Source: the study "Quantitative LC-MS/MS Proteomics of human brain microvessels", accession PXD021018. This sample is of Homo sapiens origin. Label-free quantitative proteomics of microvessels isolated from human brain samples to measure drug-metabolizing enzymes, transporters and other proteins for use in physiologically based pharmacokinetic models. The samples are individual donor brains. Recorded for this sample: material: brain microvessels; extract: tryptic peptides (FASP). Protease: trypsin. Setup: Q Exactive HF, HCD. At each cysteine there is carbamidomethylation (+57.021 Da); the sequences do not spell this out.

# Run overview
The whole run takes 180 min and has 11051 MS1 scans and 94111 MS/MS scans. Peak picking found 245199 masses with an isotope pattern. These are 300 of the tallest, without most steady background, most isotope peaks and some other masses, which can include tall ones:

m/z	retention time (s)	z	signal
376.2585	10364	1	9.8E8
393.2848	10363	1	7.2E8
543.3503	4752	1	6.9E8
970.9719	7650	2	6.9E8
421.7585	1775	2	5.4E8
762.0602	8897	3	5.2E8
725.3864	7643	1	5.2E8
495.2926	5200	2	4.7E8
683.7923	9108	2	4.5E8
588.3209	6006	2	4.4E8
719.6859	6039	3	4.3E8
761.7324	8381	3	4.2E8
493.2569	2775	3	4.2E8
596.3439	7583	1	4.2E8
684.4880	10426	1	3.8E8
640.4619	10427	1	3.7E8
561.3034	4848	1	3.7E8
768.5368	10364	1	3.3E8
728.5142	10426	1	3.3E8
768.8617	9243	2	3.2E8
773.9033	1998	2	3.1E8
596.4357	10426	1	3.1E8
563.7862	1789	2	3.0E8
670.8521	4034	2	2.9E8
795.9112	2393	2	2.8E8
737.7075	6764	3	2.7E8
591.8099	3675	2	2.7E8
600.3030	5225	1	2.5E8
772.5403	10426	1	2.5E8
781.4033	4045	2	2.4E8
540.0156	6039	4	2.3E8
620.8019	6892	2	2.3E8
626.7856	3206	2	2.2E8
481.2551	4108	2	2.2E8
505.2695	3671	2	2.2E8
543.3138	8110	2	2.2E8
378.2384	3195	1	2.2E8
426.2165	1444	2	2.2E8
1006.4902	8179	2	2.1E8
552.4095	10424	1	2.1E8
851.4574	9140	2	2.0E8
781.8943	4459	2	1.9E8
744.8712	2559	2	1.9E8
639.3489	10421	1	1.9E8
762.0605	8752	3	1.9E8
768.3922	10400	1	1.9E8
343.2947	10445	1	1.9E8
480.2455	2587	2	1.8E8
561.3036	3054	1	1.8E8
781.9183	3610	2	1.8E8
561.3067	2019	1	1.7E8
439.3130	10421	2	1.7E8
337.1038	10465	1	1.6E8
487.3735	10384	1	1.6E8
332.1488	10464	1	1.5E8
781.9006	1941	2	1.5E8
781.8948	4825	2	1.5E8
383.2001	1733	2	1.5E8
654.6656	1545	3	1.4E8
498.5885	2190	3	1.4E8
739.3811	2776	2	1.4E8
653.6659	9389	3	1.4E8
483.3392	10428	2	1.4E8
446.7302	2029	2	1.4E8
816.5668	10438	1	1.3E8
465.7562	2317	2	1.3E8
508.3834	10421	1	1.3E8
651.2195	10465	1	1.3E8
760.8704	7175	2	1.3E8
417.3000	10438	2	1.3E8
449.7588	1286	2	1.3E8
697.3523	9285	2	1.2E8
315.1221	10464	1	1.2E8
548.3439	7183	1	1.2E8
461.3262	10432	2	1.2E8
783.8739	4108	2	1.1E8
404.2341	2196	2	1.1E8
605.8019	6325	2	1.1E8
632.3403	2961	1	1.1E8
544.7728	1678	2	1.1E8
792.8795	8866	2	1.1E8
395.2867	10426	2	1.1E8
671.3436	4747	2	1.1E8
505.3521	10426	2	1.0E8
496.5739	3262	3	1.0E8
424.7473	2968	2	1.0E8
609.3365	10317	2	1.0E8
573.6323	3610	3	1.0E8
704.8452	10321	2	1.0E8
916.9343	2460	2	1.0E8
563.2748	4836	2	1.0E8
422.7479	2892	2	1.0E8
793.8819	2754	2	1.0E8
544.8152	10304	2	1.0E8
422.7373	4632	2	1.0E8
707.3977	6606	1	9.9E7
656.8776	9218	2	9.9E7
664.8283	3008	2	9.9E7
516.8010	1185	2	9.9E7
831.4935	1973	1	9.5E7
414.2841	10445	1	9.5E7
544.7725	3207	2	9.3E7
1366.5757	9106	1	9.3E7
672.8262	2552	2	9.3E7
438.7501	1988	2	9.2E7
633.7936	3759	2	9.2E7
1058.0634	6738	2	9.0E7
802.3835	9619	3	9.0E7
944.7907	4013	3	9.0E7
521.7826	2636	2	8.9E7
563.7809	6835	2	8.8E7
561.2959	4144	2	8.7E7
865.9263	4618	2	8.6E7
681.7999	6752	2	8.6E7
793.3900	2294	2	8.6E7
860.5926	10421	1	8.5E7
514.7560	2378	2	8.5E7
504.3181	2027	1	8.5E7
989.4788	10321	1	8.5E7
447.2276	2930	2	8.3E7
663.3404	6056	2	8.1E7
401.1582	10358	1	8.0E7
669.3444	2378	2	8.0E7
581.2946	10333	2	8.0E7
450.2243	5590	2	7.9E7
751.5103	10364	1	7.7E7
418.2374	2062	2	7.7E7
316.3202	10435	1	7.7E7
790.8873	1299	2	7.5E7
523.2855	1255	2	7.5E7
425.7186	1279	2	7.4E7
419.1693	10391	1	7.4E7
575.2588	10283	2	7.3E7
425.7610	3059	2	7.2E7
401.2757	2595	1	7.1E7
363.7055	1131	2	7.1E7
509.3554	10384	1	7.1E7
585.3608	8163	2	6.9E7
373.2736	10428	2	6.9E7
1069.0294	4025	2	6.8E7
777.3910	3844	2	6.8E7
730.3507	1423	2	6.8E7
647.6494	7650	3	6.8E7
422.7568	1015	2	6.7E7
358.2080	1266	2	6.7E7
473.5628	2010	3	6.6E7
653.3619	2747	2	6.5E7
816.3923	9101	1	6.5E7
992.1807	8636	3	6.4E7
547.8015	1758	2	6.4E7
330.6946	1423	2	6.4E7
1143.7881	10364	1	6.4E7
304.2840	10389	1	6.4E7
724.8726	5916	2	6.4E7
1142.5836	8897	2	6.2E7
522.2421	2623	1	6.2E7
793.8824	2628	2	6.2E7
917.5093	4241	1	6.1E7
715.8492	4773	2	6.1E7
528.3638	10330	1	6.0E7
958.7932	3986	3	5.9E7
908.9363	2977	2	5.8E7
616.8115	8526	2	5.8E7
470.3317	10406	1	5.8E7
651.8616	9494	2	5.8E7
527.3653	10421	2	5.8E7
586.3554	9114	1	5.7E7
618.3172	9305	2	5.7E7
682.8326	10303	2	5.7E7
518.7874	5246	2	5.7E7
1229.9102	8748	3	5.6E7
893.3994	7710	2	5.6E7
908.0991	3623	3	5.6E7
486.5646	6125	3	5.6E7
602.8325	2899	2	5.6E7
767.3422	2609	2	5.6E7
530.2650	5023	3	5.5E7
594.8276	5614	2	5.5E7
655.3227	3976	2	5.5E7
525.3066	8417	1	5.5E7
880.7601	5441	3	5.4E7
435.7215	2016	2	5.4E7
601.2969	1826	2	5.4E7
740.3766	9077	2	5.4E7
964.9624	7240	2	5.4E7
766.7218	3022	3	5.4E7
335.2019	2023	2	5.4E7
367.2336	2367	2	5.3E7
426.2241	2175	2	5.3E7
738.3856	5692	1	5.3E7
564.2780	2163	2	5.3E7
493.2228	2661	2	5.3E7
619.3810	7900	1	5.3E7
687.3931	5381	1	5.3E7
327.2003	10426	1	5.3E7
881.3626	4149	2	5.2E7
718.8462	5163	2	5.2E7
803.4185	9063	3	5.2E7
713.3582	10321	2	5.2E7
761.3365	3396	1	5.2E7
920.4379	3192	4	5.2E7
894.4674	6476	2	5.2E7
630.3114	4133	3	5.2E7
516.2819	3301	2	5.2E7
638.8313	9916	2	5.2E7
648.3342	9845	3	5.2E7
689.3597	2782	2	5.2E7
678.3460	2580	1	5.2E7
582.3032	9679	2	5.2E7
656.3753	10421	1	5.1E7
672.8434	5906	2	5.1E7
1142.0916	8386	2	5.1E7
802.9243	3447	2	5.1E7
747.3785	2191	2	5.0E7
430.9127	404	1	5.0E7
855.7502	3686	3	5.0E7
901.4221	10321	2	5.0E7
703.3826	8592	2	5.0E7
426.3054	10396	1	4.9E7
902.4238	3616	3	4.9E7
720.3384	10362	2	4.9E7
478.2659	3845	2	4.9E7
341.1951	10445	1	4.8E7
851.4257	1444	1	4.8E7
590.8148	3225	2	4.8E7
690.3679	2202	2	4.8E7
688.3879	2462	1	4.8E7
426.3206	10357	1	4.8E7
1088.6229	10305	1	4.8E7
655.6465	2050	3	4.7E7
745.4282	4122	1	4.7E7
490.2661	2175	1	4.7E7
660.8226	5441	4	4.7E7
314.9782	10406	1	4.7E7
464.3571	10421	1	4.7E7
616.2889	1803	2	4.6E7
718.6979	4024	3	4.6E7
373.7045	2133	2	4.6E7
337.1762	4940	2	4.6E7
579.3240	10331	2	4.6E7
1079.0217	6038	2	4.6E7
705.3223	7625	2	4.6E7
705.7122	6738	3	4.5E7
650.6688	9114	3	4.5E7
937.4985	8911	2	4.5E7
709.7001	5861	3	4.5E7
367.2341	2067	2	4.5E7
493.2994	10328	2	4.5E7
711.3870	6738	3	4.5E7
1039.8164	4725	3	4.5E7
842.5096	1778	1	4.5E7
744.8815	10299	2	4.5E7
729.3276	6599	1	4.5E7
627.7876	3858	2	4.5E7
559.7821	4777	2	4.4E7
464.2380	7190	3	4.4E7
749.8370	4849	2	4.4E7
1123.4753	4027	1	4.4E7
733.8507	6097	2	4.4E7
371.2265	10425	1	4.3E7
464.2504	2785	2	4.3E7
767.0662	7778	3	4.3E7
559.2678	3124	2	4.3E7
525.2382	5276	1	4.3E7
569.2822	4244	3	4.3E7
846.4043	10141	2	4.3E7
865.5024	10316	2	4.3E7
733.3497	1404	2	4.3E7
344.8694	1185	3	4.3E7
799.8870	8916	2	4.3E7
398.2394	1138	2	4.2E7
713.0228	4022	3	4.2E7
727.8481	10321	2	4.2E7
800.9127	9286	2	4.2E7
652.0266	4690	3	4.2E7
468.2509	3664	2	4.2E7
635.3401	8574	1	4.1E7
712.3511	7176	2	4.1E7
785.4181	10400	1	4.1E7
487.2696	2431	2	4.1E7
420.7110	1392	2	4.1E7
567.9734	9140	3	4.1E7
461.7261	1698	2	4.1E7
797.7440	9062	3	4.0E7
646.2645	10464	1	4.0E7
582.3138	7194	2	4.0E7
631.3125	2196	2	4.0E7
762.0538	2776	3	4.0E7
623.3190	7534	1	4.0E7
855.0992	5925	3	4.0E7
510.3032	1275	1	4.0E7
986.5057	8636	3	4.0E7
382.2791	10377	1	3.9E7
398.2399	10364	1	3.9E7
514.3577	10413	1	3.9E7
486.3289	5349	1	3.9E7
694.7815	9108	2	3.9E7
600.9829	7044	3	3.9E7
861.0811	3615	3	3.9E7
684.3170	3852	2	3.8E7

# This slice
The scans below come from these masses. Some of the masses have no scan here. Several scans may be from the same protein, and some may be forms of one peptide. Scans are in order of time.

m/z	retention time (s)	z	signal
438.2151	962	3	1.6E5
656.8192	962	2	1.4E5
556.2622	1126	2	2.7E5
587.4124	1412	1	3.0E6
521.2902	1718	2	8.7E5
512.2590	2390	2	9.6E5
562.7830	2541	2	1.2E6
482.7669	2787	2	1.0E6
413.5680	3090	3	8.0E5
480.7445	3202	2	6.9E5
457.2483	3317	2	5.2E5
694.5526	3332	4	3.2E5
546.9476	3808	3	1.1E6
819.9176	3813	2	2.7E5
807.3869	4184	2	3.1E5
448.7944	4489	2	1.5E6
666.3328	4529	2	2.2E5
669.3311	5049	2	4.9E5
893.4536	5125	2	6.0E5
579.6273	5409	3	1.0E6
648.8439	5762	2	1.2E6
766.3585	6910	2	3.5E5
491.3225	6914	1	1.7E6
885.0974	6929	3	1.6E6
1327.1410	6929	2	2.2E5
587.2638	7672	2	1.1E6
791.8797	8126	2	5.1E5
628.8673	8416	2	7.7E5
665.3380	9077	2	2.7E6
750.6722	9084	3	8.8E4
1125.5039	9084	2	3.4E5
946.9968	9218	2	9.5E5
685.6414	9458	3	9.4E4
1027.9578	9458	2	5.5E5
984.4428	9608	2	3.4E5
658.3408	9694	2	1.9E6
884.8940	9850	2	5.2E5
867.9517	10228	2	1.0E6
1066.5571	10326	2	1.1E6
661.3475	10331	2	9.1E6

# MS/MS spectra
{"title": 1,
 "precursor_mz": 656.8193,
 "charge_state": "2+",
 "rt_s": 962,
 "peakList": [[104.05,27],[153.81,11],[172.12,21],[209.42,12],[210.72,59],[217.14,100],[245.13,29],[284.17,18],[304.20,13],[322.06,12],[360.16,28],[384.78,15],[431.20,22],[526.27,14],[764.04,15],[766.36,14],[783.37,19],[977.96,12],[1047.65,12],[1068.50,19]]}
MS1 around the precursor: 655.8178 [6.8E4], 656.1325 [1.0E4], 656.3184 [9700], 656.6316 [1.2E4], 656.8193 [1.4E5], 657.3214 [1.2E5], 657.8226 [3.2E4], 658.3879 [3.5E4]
Top candidate: MLDAVQENQHK
How sure: 0.99
Other candidates: none in contention
Annotated peaks: imm(M) 104.05; a2 217.14; b2 245.13; y2 284.17; b3 360.16; b4 431.20; y4 526.27; y6 783.37; y9 1068.50

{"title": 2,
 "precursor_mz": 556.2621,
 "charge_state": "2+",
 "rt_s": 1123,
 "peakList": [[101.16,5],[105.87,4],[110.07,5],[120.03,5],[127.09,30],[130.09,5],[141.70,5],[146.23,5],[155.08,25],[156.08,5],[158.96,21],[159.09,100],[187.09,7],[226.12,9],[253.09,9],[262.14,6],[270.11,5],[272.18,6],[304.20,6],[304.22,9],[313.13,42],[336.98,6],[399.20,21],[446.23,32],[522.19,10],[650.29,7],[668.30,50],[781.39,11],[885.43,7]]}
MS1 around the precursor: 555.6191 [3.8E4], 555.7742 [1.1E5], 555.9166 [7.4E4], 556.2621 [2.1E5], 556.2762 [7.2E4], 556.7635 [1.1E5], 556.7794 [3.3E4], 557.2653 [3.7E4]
Top candidate: GSWIGPDHDK
How sure: 0.90
Other candidates: none in contention
Annotated peaks: imm(H) 110.07; internal GP-CO 127.09; y1-NH3 130.09; internal GP 155.08; imm(W) 159.09; internal DH 253.09; y2 262.14; internal GPD 270.11; b3-H2O 313.13; y3 399.20; y6-H2O 650.29; y6 668.30; y7 781.39

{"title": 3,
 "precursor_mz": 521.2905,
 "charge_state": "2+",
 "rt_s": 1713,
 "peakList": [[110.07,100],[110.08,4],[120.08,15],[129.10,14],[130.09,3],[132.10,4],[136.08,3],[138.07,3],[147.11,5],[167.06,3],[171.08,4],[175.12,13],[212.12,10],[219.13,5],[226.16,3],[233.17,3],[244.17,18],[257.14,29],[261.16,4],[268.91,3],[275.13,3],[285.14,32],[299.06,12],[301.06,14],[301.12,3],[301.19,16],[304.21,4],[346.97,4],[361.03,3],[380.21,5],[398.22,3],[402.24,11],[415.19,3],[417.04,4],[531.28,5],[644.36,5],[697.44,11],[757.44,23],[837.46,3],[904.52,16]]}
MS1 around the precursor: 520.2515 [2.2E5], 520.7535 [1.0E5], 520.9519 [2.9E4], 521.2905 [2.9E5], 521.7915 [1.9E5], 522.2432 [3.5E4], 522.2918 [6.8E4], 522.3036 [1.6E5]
Top candidate: HFLIETGPK
How sure: 0.99
Other candidates: none in contention
Annotated peaks: imm(H) 110.07; imm(F) 120.08; y1-H2O 129.10; y1-NH3 130.09; y1 147.11; y2-H2O 226.16; internal FL-CO 233.17; y2 244.17; a2 257.14; internal FL 261.16; b2 285.14; y3 301.19; b3-H2O 380.21; b3 398.22; y4 402.24; y5 531.28; y6 644.36; y7 757.44; y8 904.52

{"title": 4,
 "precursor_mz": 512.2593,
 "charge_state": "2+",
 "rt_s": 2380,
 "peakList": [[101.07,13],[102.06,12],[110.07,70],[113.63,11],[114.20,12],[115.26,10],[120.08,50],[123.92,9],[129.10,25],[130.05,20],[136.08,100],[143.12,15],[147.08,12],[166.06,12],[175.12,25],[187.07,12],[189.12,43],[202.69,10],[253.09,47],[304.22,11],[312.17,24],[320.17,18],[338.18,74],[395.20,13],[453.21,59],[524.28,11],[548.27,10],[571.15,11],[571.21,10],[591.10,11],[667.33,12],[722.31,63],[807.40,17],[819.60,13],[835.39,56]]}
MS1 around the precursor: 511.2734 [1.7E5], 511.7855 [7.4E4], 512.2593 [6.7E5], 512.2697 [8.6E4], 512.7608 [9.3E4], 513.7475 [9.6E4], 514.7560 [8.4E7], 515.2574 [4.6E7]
Top candidate: SLHDPDGLVA
How sure: 0.75
Other candidates: none in contention
Annotated peaks: imm(H) 110.07; y2 189.12; internal HD 253.09; b3-H2O 320.17; b3 338.18; b4 453.21; b7 722.31; a8 807.40; b8 835.39

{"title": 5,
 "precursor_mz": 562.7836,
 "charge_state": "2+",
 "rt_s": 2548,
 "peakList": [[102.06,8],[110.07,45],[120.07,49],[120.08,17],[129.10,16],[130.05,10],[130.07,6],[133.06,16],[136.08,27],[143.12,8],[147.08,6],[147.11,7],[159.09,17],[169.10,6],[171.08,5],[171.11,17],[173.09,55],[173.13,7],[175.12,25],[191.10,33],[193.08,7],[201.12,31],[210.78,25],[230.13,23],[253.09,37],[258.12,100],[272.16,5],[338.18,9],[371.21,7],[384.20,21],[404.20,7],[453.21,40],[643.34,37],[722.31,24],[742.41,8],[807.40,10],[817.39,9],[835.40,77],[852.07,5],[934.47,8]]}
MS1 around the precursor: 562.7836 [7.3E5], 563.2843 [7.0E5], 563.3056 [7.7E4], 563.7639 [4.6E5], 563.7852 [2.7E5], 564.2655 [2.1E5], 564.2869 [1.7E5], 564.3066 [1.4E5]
Top candidate: SLHDPDGLVAT
How sure: 0.99
Other candidates: none in contention
Annotated peaks: y1-H2O 102.06; imm(H) 110.07; y1 120.07; internal GL-CO 143.12; internal GL 171.11; y2-H2O 173.09; a2 173.13; y2 191.10; b2 201.12; internal HD 253.09; y3-H2O 272.16; b3 338.18; b4 453.21; b7 722.31; a8 807.40; b8-H2O 817.39; b8 835.40; b9 934.47

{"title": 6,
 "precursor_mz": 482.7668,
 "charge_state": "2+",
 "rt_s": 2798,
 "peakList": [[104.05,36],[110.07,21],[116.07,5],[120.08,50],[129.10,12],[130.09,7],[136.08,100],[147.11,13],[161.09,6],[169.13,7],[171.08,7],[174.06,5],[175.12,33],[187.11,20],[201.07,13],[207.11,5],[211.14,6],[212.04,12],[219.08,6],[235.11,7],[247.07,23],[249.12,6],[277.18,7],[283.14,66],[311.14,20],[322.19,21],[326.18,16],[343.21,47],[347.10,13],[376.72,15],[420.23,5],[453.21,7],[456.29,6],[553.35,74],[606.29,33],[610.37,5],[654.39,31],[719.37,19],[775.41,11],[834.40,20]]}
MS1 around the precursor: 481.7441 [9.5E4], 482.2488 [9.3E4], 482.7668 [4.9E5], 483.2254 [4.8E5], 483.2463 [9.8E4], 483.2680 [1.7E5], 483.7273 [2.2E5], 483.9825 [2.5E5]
Top candidate: YFTPIPAR
How sure: 0.99
Other candidates: none in contention
Annotated peaks: imm(F) 120.08; imm(Y) 136.08; y1 175.12; internal PI 211.14; internal FT 249.12; y5(2+) 277.18; a2 283.14; b2 311.14; y3-NH3 326.18; y3 343.21; y4 456.29; y5 553.35; y6 654.39; b6 719.37

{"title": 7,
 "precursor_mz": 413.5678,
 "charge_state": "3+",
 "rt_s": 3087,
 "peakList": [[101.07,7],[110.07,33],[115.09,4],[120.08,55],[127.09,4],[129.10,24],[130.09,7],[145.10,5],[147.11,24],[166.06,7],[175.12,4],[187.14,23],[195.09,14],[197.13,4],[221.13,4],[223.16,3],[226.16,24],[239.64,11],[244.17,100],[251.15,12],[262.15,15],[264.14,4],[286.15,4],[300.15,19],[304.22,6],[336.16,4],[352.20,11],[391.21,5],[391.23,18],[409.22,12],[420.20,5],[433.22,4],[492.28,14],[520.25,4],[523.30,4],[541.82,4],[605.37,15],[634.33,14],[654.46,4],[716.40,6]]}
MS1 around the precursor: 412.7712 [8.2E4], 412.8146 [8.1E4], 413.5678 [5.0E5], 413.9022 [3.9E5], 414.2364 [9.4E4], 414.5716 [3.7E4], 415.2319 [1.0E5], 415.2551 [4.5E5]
Top candidate: TIHGPQLTFPK
How sure: 0.99
Other candidates: none in contention
Annotated peaks: imm(Q) 101.07; imm(H) 110.07; imm(F) 120.08; y1-H2O 129.10; y1-NH3 130.09; y1 147.11; a2 187.14; internal HG 195.09; b2-H2O 197.13; internal IH-CO 223.16; y2-H2O 226.16; y2 244.17; internal IH 251.15; b3 352.20; b4-H2O 391.21; y3 391.23; b4 409.22; internal HGPQ 420.20; y4 492.28; y5 605.37; b6 634.33; y6-NH3 716.40

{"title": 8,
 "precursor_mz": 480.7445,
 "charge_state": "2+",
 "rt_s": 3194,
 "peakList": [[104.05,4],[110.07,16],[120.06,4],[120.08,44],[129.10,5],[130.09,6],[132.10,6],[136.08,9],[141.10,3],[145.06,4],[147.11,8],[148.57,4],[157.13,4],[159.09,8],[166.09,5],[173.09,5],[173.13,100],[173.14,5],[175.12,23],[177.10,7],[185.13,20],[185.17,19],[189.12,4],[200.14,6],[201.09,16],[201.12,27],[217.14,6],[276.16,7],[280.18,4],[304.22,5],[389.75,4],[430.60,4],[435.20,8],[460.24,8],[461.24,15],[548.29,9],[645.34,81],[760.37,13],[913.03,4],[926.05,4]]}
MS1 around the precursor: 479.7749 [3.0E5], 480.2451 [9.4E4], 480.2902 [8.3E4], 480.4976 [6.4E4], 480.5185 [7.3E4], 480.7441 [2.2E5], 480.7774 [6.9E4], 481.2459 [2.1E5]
Top candidate: SLDPLMER
How sure: 0.99
Other candidates: none in contention
Annotated peaks: imm(M) 104.05; a2 173.13; y1 175.12; b2 201.12; y3 435.20; y4 548.29; y5 645.34; y6 760.37

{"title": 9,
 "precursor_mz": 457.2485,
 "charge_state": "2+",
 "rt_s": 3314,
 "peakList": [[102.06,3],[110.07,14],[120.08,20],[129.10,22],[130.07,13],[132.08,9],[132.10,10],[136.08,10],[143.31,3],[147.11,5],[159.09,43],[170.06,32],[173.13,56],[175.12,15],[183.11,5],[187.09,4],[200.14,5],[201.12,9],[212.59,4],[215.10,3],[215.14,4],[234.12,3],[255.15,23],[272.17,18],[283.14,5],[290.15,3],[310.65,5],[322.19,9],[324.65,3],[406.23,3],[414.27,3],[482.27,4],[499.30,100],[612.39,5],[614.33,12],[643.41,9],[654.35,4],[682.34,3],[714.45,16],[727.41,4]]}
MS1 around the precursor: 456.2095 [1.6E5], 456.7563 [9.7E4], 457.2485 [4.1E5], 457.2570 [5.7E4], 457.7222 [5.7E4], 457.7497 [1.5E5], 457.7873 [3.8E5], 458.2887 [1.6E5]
Top candidate: WLDPNLR
How sure: 0.98
Other candidates: none in contention
Annotated peaks: imm(W) 159.09; y1 175.12; a2 272.17; y4-NH3 482.27; y4 499.30; y5 614.33; y6 727.41

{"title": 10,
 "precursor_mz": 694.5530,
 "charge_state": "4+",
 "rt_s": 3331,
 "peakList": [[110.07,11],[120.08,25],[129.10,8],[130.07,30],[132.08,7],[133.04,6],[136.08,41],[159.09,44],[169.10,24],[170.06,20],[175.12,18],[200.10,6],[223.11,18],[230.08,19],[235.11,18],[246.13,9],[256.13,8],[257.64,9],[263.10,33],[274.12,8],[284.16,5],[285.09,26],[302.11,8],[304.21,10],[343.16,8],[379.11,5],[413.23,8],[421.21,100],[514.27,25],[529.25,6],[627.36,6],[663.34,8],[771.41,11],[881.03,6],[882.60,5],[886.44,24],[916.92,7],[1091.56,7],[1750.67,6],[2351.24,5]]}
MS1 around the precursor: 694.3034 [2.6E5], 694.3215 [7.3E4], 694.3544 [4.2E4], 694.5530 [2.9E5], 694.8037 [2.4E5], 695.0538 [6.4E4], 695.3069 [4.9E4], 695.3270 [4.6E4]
Top candidate: WDSYENFNQHHEDSVDGSLTHTR picked at isotope +1
How sure: 0.90
Other candidates: none in contention
Annotated peaks: imm(H) 110.07; imm(F) 120.08; imm(Y) 136.08; imm(W) 159.09; y1 175.12; y4(2+) 257.64; a2 274.12; b2 302.11; y3 413.23; y4 514.27; y5 627.36; y7 771.41; y8 886.44; y16(2+) 916.92

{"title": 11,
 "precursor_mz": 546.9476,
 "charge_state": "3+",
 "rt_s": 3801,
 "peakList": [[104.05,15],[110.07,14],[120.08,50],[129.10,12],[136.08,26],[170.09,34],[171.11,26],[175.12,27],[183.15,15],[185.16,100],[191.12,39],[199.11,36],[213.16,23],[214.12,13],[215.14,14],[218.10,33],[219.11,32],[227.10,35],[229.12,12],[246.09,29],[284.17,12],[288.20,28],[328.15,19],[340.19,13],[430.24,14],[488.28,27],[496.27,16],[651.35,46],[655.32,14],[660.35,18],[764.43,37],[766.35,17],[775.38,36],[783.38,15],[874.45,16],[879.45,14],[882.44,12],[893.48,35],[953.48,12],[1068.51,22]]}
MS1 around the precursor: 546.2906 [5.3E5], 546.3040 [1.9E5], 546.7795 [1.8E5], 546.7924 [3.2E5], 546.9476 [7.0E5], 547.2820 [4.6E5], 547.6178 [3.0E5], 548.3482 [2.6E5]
Against scan 1, the neutral mass is about 326.20 Da heavier. Recurring here: scan 1's y2, y6 and y9.
Top candidate: LVNMLDAVQENQHK
How sure: 0.99
Other candidates: none in contention
Annotated peaks: imm(M) 104.05; imm(H) 110.07; y1-H2O 129.10; a2 185.16; b2 213.16; y2 284.17; y5 655.32; y6-NH3 766.35; y6 783.38; y7 882.44; y8 953.48; y9 1068.51

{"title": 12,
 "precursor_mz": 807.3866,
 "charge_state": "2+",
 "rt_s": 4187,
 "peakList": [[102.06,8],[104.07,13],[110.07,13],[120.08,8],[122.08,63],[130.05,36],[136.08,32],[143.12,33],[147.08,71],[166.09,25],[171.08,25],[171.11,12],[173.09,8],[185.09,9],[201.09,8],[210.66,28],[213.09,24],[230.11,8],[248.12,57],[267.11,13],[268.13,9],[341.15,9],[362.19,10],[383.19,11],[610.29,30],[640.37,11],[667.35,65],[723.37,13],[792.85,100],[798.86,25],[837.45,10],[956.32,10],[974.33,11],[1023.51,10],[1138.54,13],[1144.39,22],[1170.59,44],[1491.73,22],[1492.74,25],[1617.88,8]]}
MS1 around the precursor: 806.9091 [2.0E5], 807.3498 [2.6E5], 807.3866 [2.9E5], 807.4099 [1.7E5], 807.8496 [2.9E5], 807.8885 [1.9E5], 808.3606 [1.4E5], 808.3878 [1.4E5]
Top candidate: HELTEISNVDVETQ
How sure: 0.99
Other candidates: none in contention
Annotated peaks: imm(E) 102.06; imm(H) 110.07; y1-NH3 130.05; y1 147.08; y2-H2O 230.11; y2 248.12; b2 267.11; b3-H2O 362.19; b5 610.29; b6 723.37; b9 1023.51; b10 1138.54

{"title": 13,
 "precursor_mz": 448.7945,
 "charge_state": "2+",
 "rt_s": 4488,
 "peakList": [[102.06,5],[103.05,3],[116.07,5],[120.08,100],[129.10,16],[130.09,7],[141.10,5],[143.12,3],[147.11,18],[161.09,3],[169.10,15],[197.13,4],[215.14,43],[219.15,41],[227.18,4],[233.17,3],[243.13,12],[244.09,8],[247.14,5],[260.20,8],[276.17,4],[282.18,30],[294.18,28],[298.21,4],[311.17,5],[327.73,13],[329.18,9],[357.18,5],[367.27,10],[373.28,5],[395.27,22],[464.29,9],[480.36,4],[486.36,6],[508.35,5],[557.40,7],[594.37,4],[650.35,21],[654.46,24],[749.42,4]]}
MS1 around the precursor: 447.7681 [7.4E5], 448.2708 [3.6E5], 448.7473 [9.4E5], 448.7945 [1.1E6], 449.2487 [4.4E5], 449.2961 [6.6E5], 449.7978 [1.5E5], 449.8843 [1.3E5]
Top candidate: LEPALLLK
How sure: 0.99
Other candidates: none in contention
Annotated peaks: imm(E) 102.06; y1-H2O 129.10; y1-NH3 130.09; y1 147.11; a2 215.14; b2 243.13; y2 260.20; internal PAL 282.18; internal ALL 298.21; y6(2+) 327.73; y3 373.28; internal PALL 395.27; y4 486.36; internal PALLL 508.35; y5 557.40; y6 654.46

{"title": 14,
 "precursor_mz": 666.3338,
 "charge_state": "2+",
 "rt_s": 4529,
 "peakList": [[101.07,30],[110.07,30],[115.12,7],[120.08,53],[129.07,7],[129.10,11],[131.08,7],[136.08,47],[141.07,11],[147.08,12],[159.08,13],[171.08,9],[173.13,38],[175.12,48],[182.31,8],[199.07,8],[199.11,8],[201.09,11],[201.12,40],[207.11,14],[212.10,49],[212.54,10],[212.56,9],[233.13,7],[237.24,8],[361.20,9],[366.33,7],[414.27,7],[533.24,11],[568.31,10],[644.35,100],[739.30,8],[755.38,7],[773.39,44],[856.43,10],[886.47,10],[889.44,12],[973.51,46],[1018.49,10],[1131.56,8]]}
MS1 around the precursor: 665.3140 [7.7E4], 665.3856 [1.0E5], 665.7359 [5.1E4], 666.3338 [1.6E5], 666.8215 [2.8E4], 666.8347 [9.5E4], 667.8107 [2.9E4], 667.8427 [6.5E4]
Top candidate: ASAESLEPVSWR
How sure: 0.99
Other candidates: none in contention
Annotated peaks: a2 131.08; b2-H2O 141.07; b2 159.08; internal SL-CO 173.13; y1 175.12; internal AE 201.09; internal SL 201.12; b3-H2O 212.10; y2 361.20; y5 644.35; y6-H2O 755.38; y6 773.39; y7 886.47; y8 973.51

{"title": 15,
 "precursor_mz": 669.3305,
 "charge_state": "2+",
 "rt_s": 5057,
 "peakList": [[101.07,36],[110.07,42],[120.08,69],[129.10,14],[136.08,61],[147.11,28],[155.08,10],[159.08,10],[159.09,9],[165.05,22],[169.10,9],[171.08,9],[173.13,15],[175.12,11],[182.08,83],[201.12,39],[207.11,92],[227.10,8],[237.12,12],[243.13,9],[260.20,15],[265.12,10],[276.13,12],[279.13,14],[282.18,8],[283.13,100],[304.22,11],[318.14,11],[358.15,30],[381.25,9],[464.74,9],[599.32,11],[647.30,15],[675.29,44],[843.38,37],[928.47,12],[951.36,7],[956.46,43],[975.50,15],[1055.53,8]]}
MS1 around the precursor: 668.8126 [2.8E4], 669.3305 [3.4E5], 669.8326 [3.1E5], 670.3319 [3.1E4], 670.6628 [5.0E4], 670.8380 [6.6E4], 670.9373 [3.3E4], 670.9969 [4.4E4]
Top candidate: YGHPGYPALVTY
How sure: 0.99
Other candidates: none in contention
Annotated peaks: imm(H) 110.07; imm(Y) 136.08; internal PG 155.08; internal PA 169.10; internal VT-CO 173.13; y1 182.08; internal VT 201.12; y2-H2O 265.12; internal PAL 282.18; y2 283.13; internal PGY 318.14; b3 358.15; internal PALV 381.25; internal PGYPAL 599.32; a6 647.30; b6 675.29; b8 843.38; a9 928.47; b9 956.46; b10 1055.53

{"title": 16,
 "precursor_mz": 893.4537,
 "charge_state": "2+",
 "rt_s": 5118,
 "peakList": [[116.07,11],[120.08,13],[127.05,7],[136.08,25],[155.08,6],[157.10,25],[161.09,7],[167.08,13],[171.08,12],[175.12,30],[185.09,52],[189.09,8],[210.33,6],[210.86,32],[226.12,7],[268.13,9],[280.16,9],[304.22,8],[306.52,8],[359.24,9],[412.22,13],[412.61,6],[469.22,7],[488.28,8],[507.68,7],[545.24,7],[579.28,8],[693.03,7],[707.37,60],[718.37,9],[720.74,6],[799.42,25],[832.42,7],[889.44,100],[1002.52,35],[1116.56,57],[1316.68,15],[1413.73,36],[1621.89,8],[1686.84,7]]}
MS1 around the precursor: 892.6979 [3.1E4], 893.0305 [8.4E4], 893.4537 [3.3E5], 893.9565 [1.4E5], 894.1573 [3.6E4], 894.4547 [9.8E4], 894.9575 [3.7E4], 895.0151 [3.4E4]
Top candidate: STPSPSLNLGNTEEAIR
How sure: 0.99
Other candidates: none in contention
Annotated peaks: internal PS-CO 157.10; a2 161.09; internal PS-H2O 167.08; b2-H2O 171.08; y1 175.12; internal PS 185.09; b2 189.09; b3-H2O 268.13; y3 359.24; internal PSLN 412.22; y4 488.28; y13(2+) 707.37; y6 718.37; y15(2+) 799.42; y7 832.42; y8 889.44; y9 1002.52; y10 1116.56; y12 1316.68; y13 1413.73

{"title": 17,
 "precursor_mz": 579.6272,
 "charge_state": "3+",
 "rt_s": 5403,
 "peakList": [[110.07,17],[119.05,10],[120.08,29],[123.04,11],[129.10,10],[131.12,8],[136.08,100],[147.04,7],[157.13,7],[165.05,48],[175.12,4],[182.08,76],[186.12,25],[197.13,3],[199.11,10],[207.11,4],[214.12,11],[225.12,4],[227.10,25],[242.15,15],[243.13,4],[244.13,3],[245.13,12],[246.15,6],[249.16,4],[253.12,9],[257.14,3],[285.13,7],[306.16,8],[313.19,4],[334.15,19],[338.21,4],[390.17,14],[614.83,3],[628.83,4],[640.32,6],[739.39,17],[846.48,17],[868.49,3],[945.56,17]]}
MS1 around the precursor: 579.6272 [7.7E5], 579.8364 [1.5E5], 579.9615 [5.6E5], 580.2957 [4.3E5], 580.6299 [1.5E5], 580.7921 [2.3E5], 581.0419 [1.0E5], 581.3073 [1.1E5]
Top candidate: IQFHNVKPEYLDAY
How sure: 0.90
Other candidates: none in contention
Annotated peaks: imm(H) 110.07; imm(F) 120.08; imm(Y) 136.08; y1 182.08; internal NV-CO 186.12; internal PE-CO 199.11; internal NV 214.12; b2-NH3 225.12; internal PE 227.10; b2 242.15; y2 253.12; internal FH-CO 257.14; internal FH 285.13; internal PEY 390.17; b10(2+) 628.83; b5 640.32; b6 739.39

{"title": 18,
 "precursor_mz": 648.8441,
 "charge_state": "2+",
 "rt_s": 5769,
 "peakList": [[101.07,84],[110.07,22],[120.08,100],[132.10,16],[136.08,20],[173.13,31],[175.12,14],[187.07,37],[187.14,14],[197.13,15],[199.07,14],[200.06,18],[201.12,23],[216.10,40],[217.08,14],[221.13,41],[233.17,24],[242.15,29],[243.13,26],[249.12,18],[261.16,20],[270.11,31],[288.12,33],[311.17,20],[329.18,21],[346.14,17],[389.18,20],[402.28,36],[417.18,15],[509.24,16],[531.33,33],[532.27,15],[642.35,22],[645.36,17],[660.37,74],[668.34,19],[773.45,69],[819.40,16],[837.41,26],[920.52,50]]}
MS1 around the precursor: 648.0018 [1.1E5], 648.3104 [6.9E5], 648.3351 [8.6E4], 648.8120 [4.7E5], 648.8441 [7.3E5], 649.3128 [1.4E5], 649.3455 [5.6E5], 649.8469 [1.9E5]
Top candidate: LSQLEEHLSQL
How sure: 0.75
Other candidates: none in contention
Annotated peaks: imm(Q) 101.07; imm(H) 110.07; y1 132.10; a2 173.13; b2 201.12; y2-H2O 242.15; y2-NH3 243.13; b3-H2O 311.17; b3 329.18; b7-H2O 819.40; b7 837.41

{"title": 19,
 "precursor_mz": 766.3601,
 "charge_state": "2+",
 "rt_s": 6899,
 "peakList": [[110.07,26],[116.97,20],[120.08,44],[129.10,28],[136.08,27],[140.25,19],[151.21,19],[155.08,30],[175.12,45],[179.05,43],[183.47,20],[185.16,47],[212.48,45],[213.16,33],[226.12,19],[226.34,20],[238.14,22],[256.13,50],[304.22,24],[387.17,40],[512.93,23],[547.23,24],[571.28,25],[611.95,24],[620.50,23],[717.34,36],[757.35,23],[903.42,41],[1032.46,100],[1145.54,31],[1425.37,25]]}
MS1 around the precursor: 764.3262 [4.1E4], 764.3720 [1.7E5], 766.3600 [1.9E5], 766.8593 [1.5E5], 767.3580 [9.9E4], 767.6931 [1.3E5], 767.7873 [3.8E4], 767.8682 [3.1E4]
Top candidate: PGTMIEWGNNWAR
How sure: 0.99
Other candidates: none in contention
Annotated peaks: b2 155.08; y1 175.12; b3 256.13; b4 387.17; y6 717.34; parent-H2O(2+) 757.35; y7 903.42; y8 1032.46; y9 1145.54

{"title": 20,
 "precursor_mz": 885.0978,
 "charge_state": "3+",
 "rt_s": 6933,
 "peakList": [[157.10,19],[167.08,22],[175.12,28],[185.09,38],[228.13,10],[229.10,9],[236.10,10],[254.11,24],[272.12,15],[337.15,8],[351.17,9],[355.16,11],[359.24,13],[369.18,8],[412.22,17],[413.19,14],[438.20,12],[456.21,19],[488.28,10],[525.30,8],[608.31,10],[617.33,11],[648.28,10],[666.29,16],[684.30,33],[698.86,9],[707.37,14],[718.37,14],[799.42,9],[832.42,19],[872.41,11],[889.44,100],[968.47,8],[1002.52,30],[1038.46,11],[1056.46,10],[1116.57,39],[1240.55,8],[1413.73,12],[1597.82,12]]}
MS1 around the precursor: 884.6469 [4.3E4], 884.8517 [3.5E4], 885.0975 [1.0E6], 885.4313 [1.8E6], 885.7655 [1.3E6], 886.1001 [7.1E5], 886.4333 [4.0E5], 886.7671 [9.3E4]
Relative to scan 16, this peptide measures about 867.38 Da heavier. Shared peaks include scan 16's y6, y7, y8, y9, y10, y13, y13(2+) and y15(2+). Shifted by that mass: that scan's b2 to 1056.46 (b11 here).
Top candidate: PSSPSPMPSSTPSPSLNLGNTEEAIR
How sure: 0.99
Other candidates: none in contention
Annotated peaks: a2 157.10; b2-H2O 167.08; y1 175.12; b2 185.09; internal LN 228.13; internal PM 229.10; b3-H2O 254.11; b3 272.12; b4-H2O 351.17; y3 359.24; b4 369.18; internal PSLN 412.22; internal PSPM 413.19; b5-H2O 438.20; b5 456.21; y4 488.28; internal PSLNL 525.30; y5 617.33; b7-H2O 666.29; b7 684.30; y13-NH3(2+) 698.86; y13(2+) 707.37; y6 718.37; y15(2+) 799.42; y7 832.42; y8-NH3 872.41; y8 889.44; y9 1002.52; b11-H2O 1038.46; b11 1056.46; y10 1116.57; b13 1240.55; y13 1413.73; y15 1597.82

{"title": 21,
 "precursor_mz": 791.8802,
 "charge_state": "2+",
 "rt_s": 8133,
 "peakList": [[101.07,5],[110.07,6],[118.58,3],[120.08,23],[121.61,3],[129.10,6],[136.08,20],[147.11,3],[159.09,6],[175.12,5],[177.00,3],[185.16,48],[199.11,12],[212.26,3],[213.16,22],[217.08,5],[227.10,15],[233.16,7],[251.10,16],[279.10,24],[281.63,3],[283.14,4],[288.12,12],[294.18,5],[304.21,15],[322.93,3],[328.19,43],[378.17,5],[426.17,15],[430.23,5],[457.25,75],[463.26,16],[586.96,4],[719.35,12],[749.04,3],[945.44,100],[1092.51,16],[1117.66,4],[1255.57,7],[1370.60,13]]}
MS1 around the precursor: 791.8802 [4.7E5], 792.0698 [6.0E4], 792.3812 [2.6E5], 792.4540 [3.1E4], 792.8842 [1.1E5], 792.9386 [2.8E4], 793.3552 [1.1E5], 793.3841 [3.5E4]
Top candidate: LVDYFPEFDGPQR
How sure: 0.99
Other candidates: none in contention
Annotated peaks: imm(Q) 101.07; imm(F) 120.08; imm(Y) 136.08; y1 175.12; a2 185.16; internal PE-CO 199.11; b2 213.16; internal PE 227.10; internal DY-CO 251.10; internal DY 279.10; b3 328.19; internal VDY 378.17; internal DYF 426.17; y4 457.25; y6 719.35; y8 945.44; y9 1092.51; y10 1255.57; y11 1370.60

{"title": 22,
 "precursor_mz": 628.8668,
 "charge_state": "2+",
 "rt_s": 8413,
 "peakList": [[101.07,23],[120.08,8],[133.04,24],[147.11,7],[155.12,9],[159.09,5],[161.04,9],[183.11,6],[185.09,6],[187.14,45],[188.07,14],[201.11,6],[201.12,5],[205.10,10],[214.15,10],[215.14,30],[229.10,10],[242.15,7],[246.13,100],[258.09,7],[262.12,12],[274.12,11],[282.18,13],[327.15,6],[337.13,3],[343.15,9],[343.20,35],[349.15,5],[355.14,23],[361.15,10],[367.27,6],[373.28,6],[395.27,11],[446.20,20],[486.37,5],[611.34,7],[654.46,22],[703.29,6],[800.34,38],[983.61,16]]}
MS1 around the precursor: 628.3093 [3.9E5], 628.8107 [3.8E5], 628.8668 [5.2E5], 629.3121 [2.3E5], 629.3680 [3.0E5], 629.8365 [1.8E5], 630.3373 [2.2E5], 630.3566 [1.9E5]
Compared with scan 13, this peptide measures about 360.14 Da heavier. The peaks in common include that scan's y1, y3, y4 and y6.
Top candidate: CISLEPALLLK
How sure: 0.99
Other candidates: none in contention
Annotated peaks: a1 133.04; y1 147.11; a2 246.13; b2 274.12; internal PAL 282.18; b3-H2O 343.15; b3 361.15; y3 373.28; internal PALL 395.27; y4 486.37; y6 654.46; y9 983.61

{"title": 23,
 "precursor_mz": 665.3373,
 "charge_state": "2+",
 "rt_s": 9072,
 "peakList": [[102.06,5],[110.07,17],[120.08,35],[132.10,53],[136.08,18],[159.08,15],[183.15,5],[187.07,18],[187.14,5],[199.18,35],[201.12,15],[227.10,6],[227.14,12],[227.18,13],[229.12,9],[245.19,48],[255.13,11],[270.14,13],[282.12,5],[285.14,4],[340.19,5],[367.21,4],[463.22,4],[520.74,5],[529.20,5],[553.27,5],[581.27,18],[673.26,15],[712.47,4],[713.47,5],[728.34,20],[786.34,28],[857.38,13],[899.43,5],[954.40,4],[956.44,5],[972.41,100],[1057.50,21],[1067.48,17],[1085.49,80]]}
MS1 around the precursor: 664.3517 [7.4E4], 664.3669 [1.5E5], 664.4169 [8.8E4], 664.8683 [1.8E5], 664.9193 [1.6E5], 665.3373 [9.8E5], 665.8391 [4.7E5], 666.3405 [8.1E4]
Top candidate: GELSGHFEDLLL
How sure: 0.99
Other candidates: none in contention
Annotated peaks: imm(E) 102.06; imm(H) 110.07; imm(F) 120.08; y1 132.10; a2 159.08; b2 187.07; internal LS 201.12; y2-H2O 227.18; internal DL 229.12; y2 245.19; internal SGH 282.12; internal HF 285.14; internal HFED 529.20; a6 553.27; b6 581.27; b7 728.34; b8 857.38; b9-H2O 954.40; b9 972.41; a10 1057.50; b10-H2O 1067.48; b10 1085.49

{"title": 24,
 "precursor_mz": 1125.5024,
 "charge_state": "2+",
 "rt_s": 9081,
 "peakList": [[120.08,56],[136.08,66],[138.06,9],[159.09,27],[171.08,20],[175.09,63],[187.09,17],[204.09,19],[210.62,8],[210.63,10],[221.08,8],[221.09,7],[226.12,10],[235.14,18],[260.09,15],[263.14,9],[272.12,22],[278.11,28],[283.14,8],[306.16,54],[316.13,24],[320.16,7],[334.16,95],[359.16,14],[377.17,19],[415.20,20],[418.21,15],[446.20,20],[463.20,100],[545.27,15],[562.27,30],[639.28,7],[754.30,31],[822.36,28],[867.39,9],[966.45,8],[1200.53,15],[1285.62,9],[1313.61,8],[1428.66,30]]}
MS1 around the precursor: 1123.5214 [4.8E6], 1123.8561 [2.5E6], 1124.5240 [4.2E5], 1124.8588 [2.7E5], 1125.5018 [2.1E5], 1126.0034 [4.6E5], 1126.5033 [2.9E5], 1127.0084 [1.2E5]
Top candidate: FWEVISDEHGIDPAGGYVGDS
How sure: 0.90
Other candidates: none in contention
Annotated peaks: imm(F) 120.08; imm(Y) 136.08; imm(W) 159.09; y2 221.08; internal GY 221.09; internal PAG 226.12; internal YV-CO 235.14; y3-H2O 260.09; internal YV 263.14; internal VGD 272.12; internal GGY 278.11; internal PAGG 283.14; a2 306.16; internal WE 316.13; internal GYV 320.16; b2 334.16; y4-H2O 359.16; y4 377.17; internal WEV 415.20; internal PAGGY 446.20; b3 463.20; internal PAGGYV 545.27; b4 562.27; y9 822.36; b10 1200.53; a11 1285.62; b11 1313.61; b12 1428.66

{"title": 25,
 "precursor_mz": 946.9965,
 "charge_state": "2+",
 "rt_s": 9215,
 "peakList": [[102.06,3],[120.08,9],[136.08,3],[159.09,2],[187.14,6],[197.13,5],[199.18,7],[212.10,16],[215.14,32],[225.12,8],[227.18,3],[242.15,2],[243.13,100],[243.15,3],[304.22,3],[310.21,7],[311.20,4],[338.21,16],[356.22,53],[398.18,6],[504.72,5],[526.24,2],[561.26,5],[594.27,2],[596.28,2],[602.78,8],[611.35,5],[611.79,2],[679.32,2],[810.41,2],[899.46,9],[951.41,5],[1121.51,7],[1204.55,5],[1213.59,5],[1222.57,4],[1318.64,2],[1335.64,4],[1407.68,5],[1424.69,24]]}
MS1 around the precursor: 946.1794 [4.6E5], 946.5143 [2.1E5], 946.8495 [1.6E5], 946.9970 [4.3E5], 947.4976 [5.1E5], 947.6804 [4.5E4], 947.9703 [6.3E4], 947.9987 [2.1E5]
Top candidate: ELLLPNWQGSGSHGLTIA
How sure: 0.90
Other candidates: none in contention
Annotated peaks: a1 102.06; imm(W) 159.09; internal LL-CO 199.18; internal PN 212.10; a2 215.14; b2-H2O 225.12; internal LL 227.18; b2 243.13; b3-H2O 338.21; b3 356.22; internal PNW 398.18; internal PNWQ 526.24; y6 611.35; y10 899.46; y12 1213.59; y14-NH3 1407.68; y14 1424.69

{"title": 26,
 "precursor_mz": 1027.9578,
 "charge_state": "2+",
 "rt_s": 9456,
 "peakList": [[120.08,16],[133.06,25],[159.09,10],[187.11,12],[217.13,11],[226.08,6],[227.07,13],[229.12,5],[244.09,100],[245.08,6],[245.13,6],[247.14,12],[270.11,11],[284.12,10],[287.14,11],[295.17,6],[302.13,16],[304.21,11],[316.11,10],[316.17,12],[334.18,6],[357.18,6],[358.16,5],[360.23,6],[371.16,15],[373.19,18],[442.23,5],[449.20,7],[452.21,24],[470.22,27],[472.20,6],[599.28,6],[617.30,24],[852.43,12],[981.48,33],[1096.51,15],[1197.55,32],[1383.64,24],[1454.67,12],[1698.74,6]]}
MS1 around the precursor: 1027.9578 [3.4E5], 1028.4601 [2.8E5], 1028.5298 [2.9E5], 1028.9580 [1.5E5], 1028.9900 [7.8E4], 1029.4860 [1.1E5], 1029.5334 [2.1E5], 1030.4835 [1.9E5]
Top candidate: DQLDEAWTDERFPFQAS
How sure: 0.99
Other candidates: none in contention
Annotated peaks: imm(F) 120.08; imm(W) 159.09; internal FP-CO 217.13; b2-H2O 226.08; b2-NH3 227.07; internal LD 229.12; b2 244.09; internal DE 245.08; internal FP 245.13; y3-H2O 287.14; internal DEA 316.11; b3 357.18; internal LDE 358.16; internal PFQ 373.19; y4 452.21; b4 472.20; y10(2+) 599.28; y7 852.43; y8 981.48; y9 1096.51; y10 1197.55; y11 1383.64; y12 1454.67; y14 1698.74

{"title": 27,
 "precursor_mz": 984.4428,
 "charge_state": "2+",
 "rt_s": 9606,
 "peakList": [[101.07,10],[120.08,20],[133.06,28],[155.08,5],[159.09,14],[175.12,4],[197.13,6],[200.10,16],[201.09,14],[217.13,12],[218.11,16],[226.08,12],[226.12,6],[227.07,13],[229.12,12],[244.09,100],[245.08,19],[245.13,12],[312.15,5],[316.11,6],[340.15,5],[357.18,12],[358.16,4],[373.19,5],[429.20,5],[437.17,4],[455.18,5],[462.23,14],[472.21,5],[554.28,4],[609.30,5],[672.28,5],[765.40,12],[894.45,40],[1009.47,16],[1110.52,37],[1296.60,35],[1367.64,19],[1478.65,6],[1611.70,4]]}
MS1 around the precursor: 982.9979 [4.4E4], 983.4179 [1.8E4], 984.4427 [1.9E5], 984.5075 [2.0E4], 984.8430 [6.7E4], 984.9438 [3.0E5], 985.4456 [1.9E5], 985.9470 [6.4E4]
Compared with scan 26, the neutral mass is about 87.03 Da lighter. Shared peaks include that scan's b2, b3 and b4. Moved by the same mass: scan 26's y7 to 765.40 (y6 here), y8 to 894.45 (y7 here), y9 to 1009.47 (y8 here), y10 to 1110.52 (y9 here), y11 to 1296.60 (y10 here).
Top candidate: DQLDEAWTDERFPFQA
How sure: 0.99
Other candidates: none in contention
Annotated peaks: imm(Q) 101.07; imm(F) 120.08; imm(W) 159.09; y2-H2O 200.10; y2-NH3 201.09; internal FP-CO 217.13; y2 218.11; b2-H2O 226.08; b2-NH3 227.07; internal LD 229.12; b2 244.09; internal DE 245.08; internal FP 245.13; internal DEA 316.11; b3-NH3 340.15; b3 357.18; internal LDE 358.16; internal PFQ 373.19; internal LDEA 429.20; b4-NH3 455.18; y4 462.23; b4 472.21; y5 609.30; b6 672.28; y6 765.40; y7 894.45; y8 1009.47; y9 1110.52; y10 1296.60; y11 1367.64; y13 1611.70

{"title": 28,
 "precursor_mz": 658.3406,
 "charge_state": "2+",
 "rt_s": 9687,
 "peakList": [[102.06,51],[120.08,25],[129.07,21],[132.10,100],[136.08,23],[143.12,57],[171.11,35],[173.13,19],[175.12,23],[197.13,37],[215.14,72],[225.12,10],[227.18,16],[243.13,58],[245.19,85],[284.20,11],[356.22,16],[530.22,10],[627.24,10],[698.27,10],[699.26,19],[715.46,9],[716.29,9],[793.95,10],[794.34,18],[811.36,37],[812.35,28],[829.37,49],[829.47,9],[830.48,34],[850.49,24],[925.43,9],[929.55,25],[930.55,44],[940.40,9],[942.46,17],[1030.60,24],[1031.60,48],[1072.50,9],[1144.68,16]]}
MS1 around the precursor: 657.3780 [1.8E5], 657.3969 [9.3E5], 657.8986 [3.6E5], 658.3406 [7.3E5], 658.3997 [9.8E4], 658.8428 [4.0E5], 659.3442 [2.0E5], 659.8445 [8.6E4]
Top candidate: GAGTNEDALIEIL
How sure: 0.99
Other candidates: none in contention
Annotated peaks: imm(E) 102.06; b2 129.07; y1 132.10; y2-H2O 227.18; y2 245.19; y3-H2O 356.22; b6 530.22; b7-H2O 627.24; b8-H2O 698.27; b8-NH3 699.26; b8 716.29; b9-H2O 811.36; b9 829.37; b10-NH3 925.43; b10 942.46

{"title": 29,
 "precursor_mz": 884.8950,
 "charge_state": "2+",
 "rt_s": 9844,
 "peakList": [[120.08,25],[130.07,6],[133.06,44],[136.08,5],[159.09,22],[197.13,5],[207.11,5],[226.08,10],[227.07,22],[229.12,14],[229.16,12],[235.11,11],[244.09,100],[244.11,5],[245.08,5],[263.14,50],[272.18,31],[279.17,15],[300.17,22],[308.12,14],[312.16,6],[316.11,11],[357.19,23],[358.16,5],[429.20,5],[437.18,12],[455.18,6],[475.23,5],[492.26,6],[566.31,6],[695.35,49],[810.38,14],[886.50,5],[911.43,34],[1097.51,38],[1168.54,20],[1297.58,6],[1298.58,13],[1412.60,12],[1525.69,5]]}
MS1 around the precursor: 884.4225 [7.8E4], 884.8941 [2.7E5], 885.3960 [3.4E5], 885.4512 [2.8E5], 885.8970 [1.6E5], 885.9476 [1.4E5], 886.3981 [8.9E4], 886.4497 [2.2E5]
Relative to scan 27, this peptide measures about 199.10 Da lighter. Shared peaks include that scan's b2. Shifted by that mass: that scan's y4 to 263.14 (y2 here), y6 to 566.31 (y4 here), y7 to 695.35 (y5 here), y8 to 810.38 (y6 here), y9 to 911.43 (y7 here).
Top candidate: DQLDEAWTDERFPF
How sure: 0.99
Other candidates: none in contention
Annotated peaks: imm(F) 120.08; imm(W) 159.09; b2-H2O 226.08; b2-NH3 227.07; internal LD 229.12; b2 244.09; internal DE 245.08; y2 263.14; internal DEA 316.11; internal LDE 358.16; internal LDEA 429.20; b4-NH3 455.18; y4 566.31; y5 695.35; y6 810.38; y7 911.43; y8 1097.51; y9 1168.54; y10 1297.58; y11 1412.60; y12 1525.69

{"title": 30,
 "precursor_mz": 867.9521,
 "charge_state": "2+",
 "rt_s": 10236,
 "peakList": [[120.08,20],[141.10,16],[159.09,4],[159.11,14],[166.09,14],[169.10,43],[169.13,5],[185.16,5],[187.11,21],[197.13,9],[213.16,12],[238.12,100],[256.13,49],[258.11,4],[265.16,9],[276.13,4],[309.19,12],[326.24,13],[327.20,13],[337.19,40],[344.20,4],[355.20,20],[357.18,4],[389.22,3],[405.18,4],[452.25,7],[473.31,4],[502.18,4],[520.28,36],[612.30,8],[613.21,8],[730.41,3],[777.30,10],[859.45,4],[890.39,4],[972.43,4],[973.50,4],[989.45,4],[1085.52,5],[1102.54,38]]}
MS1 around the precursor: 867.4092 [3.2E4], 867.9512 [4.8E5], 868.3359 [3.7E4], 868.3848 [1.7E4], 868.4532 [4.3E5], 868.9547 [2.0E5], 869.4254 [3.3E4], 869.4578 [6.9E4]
Top candidate: VLIFQEENEIPASVF
How sure: 0.99
Other candidates: none in contention
Annotated peaks: imm(F) 120.08; y1 166.09; a2 185.16; b2 213.16; internal PAS-H2O 238.12; internal PAS 256.13; y2 265.16; b3 326.24; internal PASV 355.20; internal NEI 357.18; internal IFQ 389.22; internal FQE 405.18; b4 473.31; internal EENE 502.18; y5 520.28; b6 730.41; b7 859.45; b8 973.50; b9-NH3 1085.52; b9 1102.54

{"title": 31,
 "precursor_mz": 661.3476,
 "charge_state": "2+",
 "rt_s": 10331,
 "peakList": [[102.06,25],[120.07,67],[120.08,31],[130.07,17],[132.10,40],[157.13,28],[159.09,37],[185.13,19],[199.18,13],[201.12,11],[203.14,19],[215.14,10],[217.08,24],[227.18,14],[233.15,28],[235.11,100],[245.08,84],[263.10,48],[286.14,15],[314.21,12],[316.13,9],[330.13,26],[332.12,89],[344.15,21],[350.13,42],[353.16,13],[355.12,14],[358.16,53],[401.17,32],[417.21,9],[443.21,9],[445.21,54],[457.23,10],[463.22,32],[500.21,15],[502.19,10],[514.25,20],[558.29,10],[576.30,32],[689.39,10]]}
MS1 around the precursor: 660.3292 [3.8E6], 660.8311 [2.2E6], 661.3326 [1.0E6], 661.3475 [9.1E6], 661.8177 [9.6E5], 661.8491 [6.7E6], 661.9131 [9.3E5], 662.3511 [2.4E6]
Top candidate: DFSLILDDVAIT
How sure: 0.99
Other candidates: none in contention
Annotated peaks: y1-H2O 102.06; y1 120.07; imm(F) 120.08; internal AI-CO 157.13; internal AI 185.13; internal LI-CO 199.18; internal SL 201.12; y2-H2O 215.14; internal LI 227.18; y2 233.15; a2 235.11; b2 263.10; internal DVA 286.14; internal SLI 314.21; internal DDV 330.13; b3-H2O 332.12; internal LDD 344.15; b3 350.13; internal DDVA 401.17; internal LDDV 443.21; b4-H2O 445.21; internal ILDD 457.23; b4 463.22; b5-H2O 558.29; b5 576.30; b6 689.39

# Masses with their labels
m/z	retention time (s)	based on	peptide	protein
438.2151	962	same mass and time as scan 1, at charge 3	MLDAVQENQHK	CAVIN2
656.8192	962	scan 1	MLDAVQENQHK	CAVIN2
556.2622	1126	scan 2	GSWIGPDHDK	PRKCSH
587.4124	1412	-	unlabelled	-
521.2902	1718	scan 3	HFLIETGPK	TNS2
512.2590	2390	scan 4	SLHDPDGLVA (uncertain)	APMAP, if the peptide is right
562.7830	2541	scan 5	SLHDPDGLVAT	APMAP
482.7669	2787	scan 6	YFTPIPAR	NUMA1
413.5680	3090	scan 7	TIHGPQLTFPK	TNS2
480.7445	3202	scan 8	SLDPLMER	TNS2
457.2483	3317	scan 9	WLDPNLR	PTDSS1
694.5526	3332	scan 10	WDSYENFNQHHEDSVDGSLTHTR picked at isotope +1	TNS2
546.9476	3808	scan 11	LVNMLDAVQENQHK	CAVIN2
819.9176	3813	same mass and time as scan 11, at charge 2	LVNMLDAVQENQHK	CAVIN2
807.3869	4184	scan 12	HELTEISNVDVETQ	AHNAK
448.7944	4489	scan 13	LEPALLLK	TNS2
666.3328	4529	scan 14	ASAESLEPVSWR	TNS2
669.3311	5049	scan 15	YGHPGYPALVTY	TNS2
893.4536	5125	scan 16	STPSPSLNLGNTEEAIR	CAVIN2
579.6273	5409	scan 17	IQFHNVKPEYLDAY	NIPSNAP1
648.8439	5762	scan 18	LSQLEEHLSQL (uncertain)	NUMA1, if the peptide is right
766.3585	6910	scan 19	PGTMIEWGNNWAR	NIPSNAP1
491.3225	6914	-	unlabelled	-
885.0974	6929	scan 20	PSSPSPMPSSTPSPSLNLGNTEEAIR	CAVIN2
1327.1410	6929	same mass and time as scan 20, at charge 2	PSSPSPMPSSTPSPSLNLGNTEEAIR	CAVIN2
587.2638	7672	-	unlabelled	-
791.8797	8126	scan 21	LVDYFPEFDGPQR	GNA11
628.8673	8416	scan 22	CISLEPALLLK	TNS2
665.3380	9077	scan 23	GELSGHFEDLLL	ANXA3
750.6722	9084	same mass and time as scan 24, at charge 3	FWEVISDEHGIDPAGGYVGDS	TUBB6
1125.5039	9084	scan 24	FWEVISDEHGIDPAGGYVGDS	TUBB6
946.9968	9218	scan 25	ELLLPNWQGSGSHGLTIA	AHNAK
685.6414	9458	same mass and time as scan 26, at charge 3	DQLDEAWTDERFPFQAS	TNS2
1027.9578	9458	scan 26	DQLDEAWTDERFPFQAS	TNS2
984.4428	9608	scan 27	DQLDEAWTDERFPFQA	TNS2
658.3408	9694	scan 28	GAGTNEDALIEIL	ANXA3
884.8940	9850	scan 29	DQLDEAWTDERFPF	TNS2
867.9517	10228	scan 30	VLIFQEENEIPASVF	CAVIN2
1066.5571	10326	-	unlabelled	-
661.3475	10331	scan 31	DFSLILDDVAIT	PHB2

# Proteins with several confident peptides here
- Scans 1, 11, 16, 20 and 30: 5 peptides of Caveolae-associated protein 2 (CAVIN2, O95810). These scans cover residues 23-48, 65-78 and 157-171 of its 425 residues.
- Scans 3, 7, 8, 10, 13, 14, 15, 22, 26, 27 and 29: 11 peptides of Tensin-2 (TNS2, Q63HR2). These scans cover residues 120-127, 351-361, 390-417, 453-475, 778-789, 870-881 and 1201-1209 of its 1409 residues.
- Scans 12 and 25: 2 peptides of Neuroblast differentiation-associated protein AHNAK (AHNAK, Q09666). These scans cover residues 9-26 and 187-200 of its 5890 residues.
- Scans 17 and 19: 2 peptides of Protein NipSnap homolog 1 (NIPSNAP1, Q9BPW8). These scans cover residues 74-87 and 194-206 of its 284 residues.
- Scans 23 and 28: 2 peptides of Annexin A3 (ANXA3, P12429). These scans cover residues 105-117 and 230-241 of its 323 residues.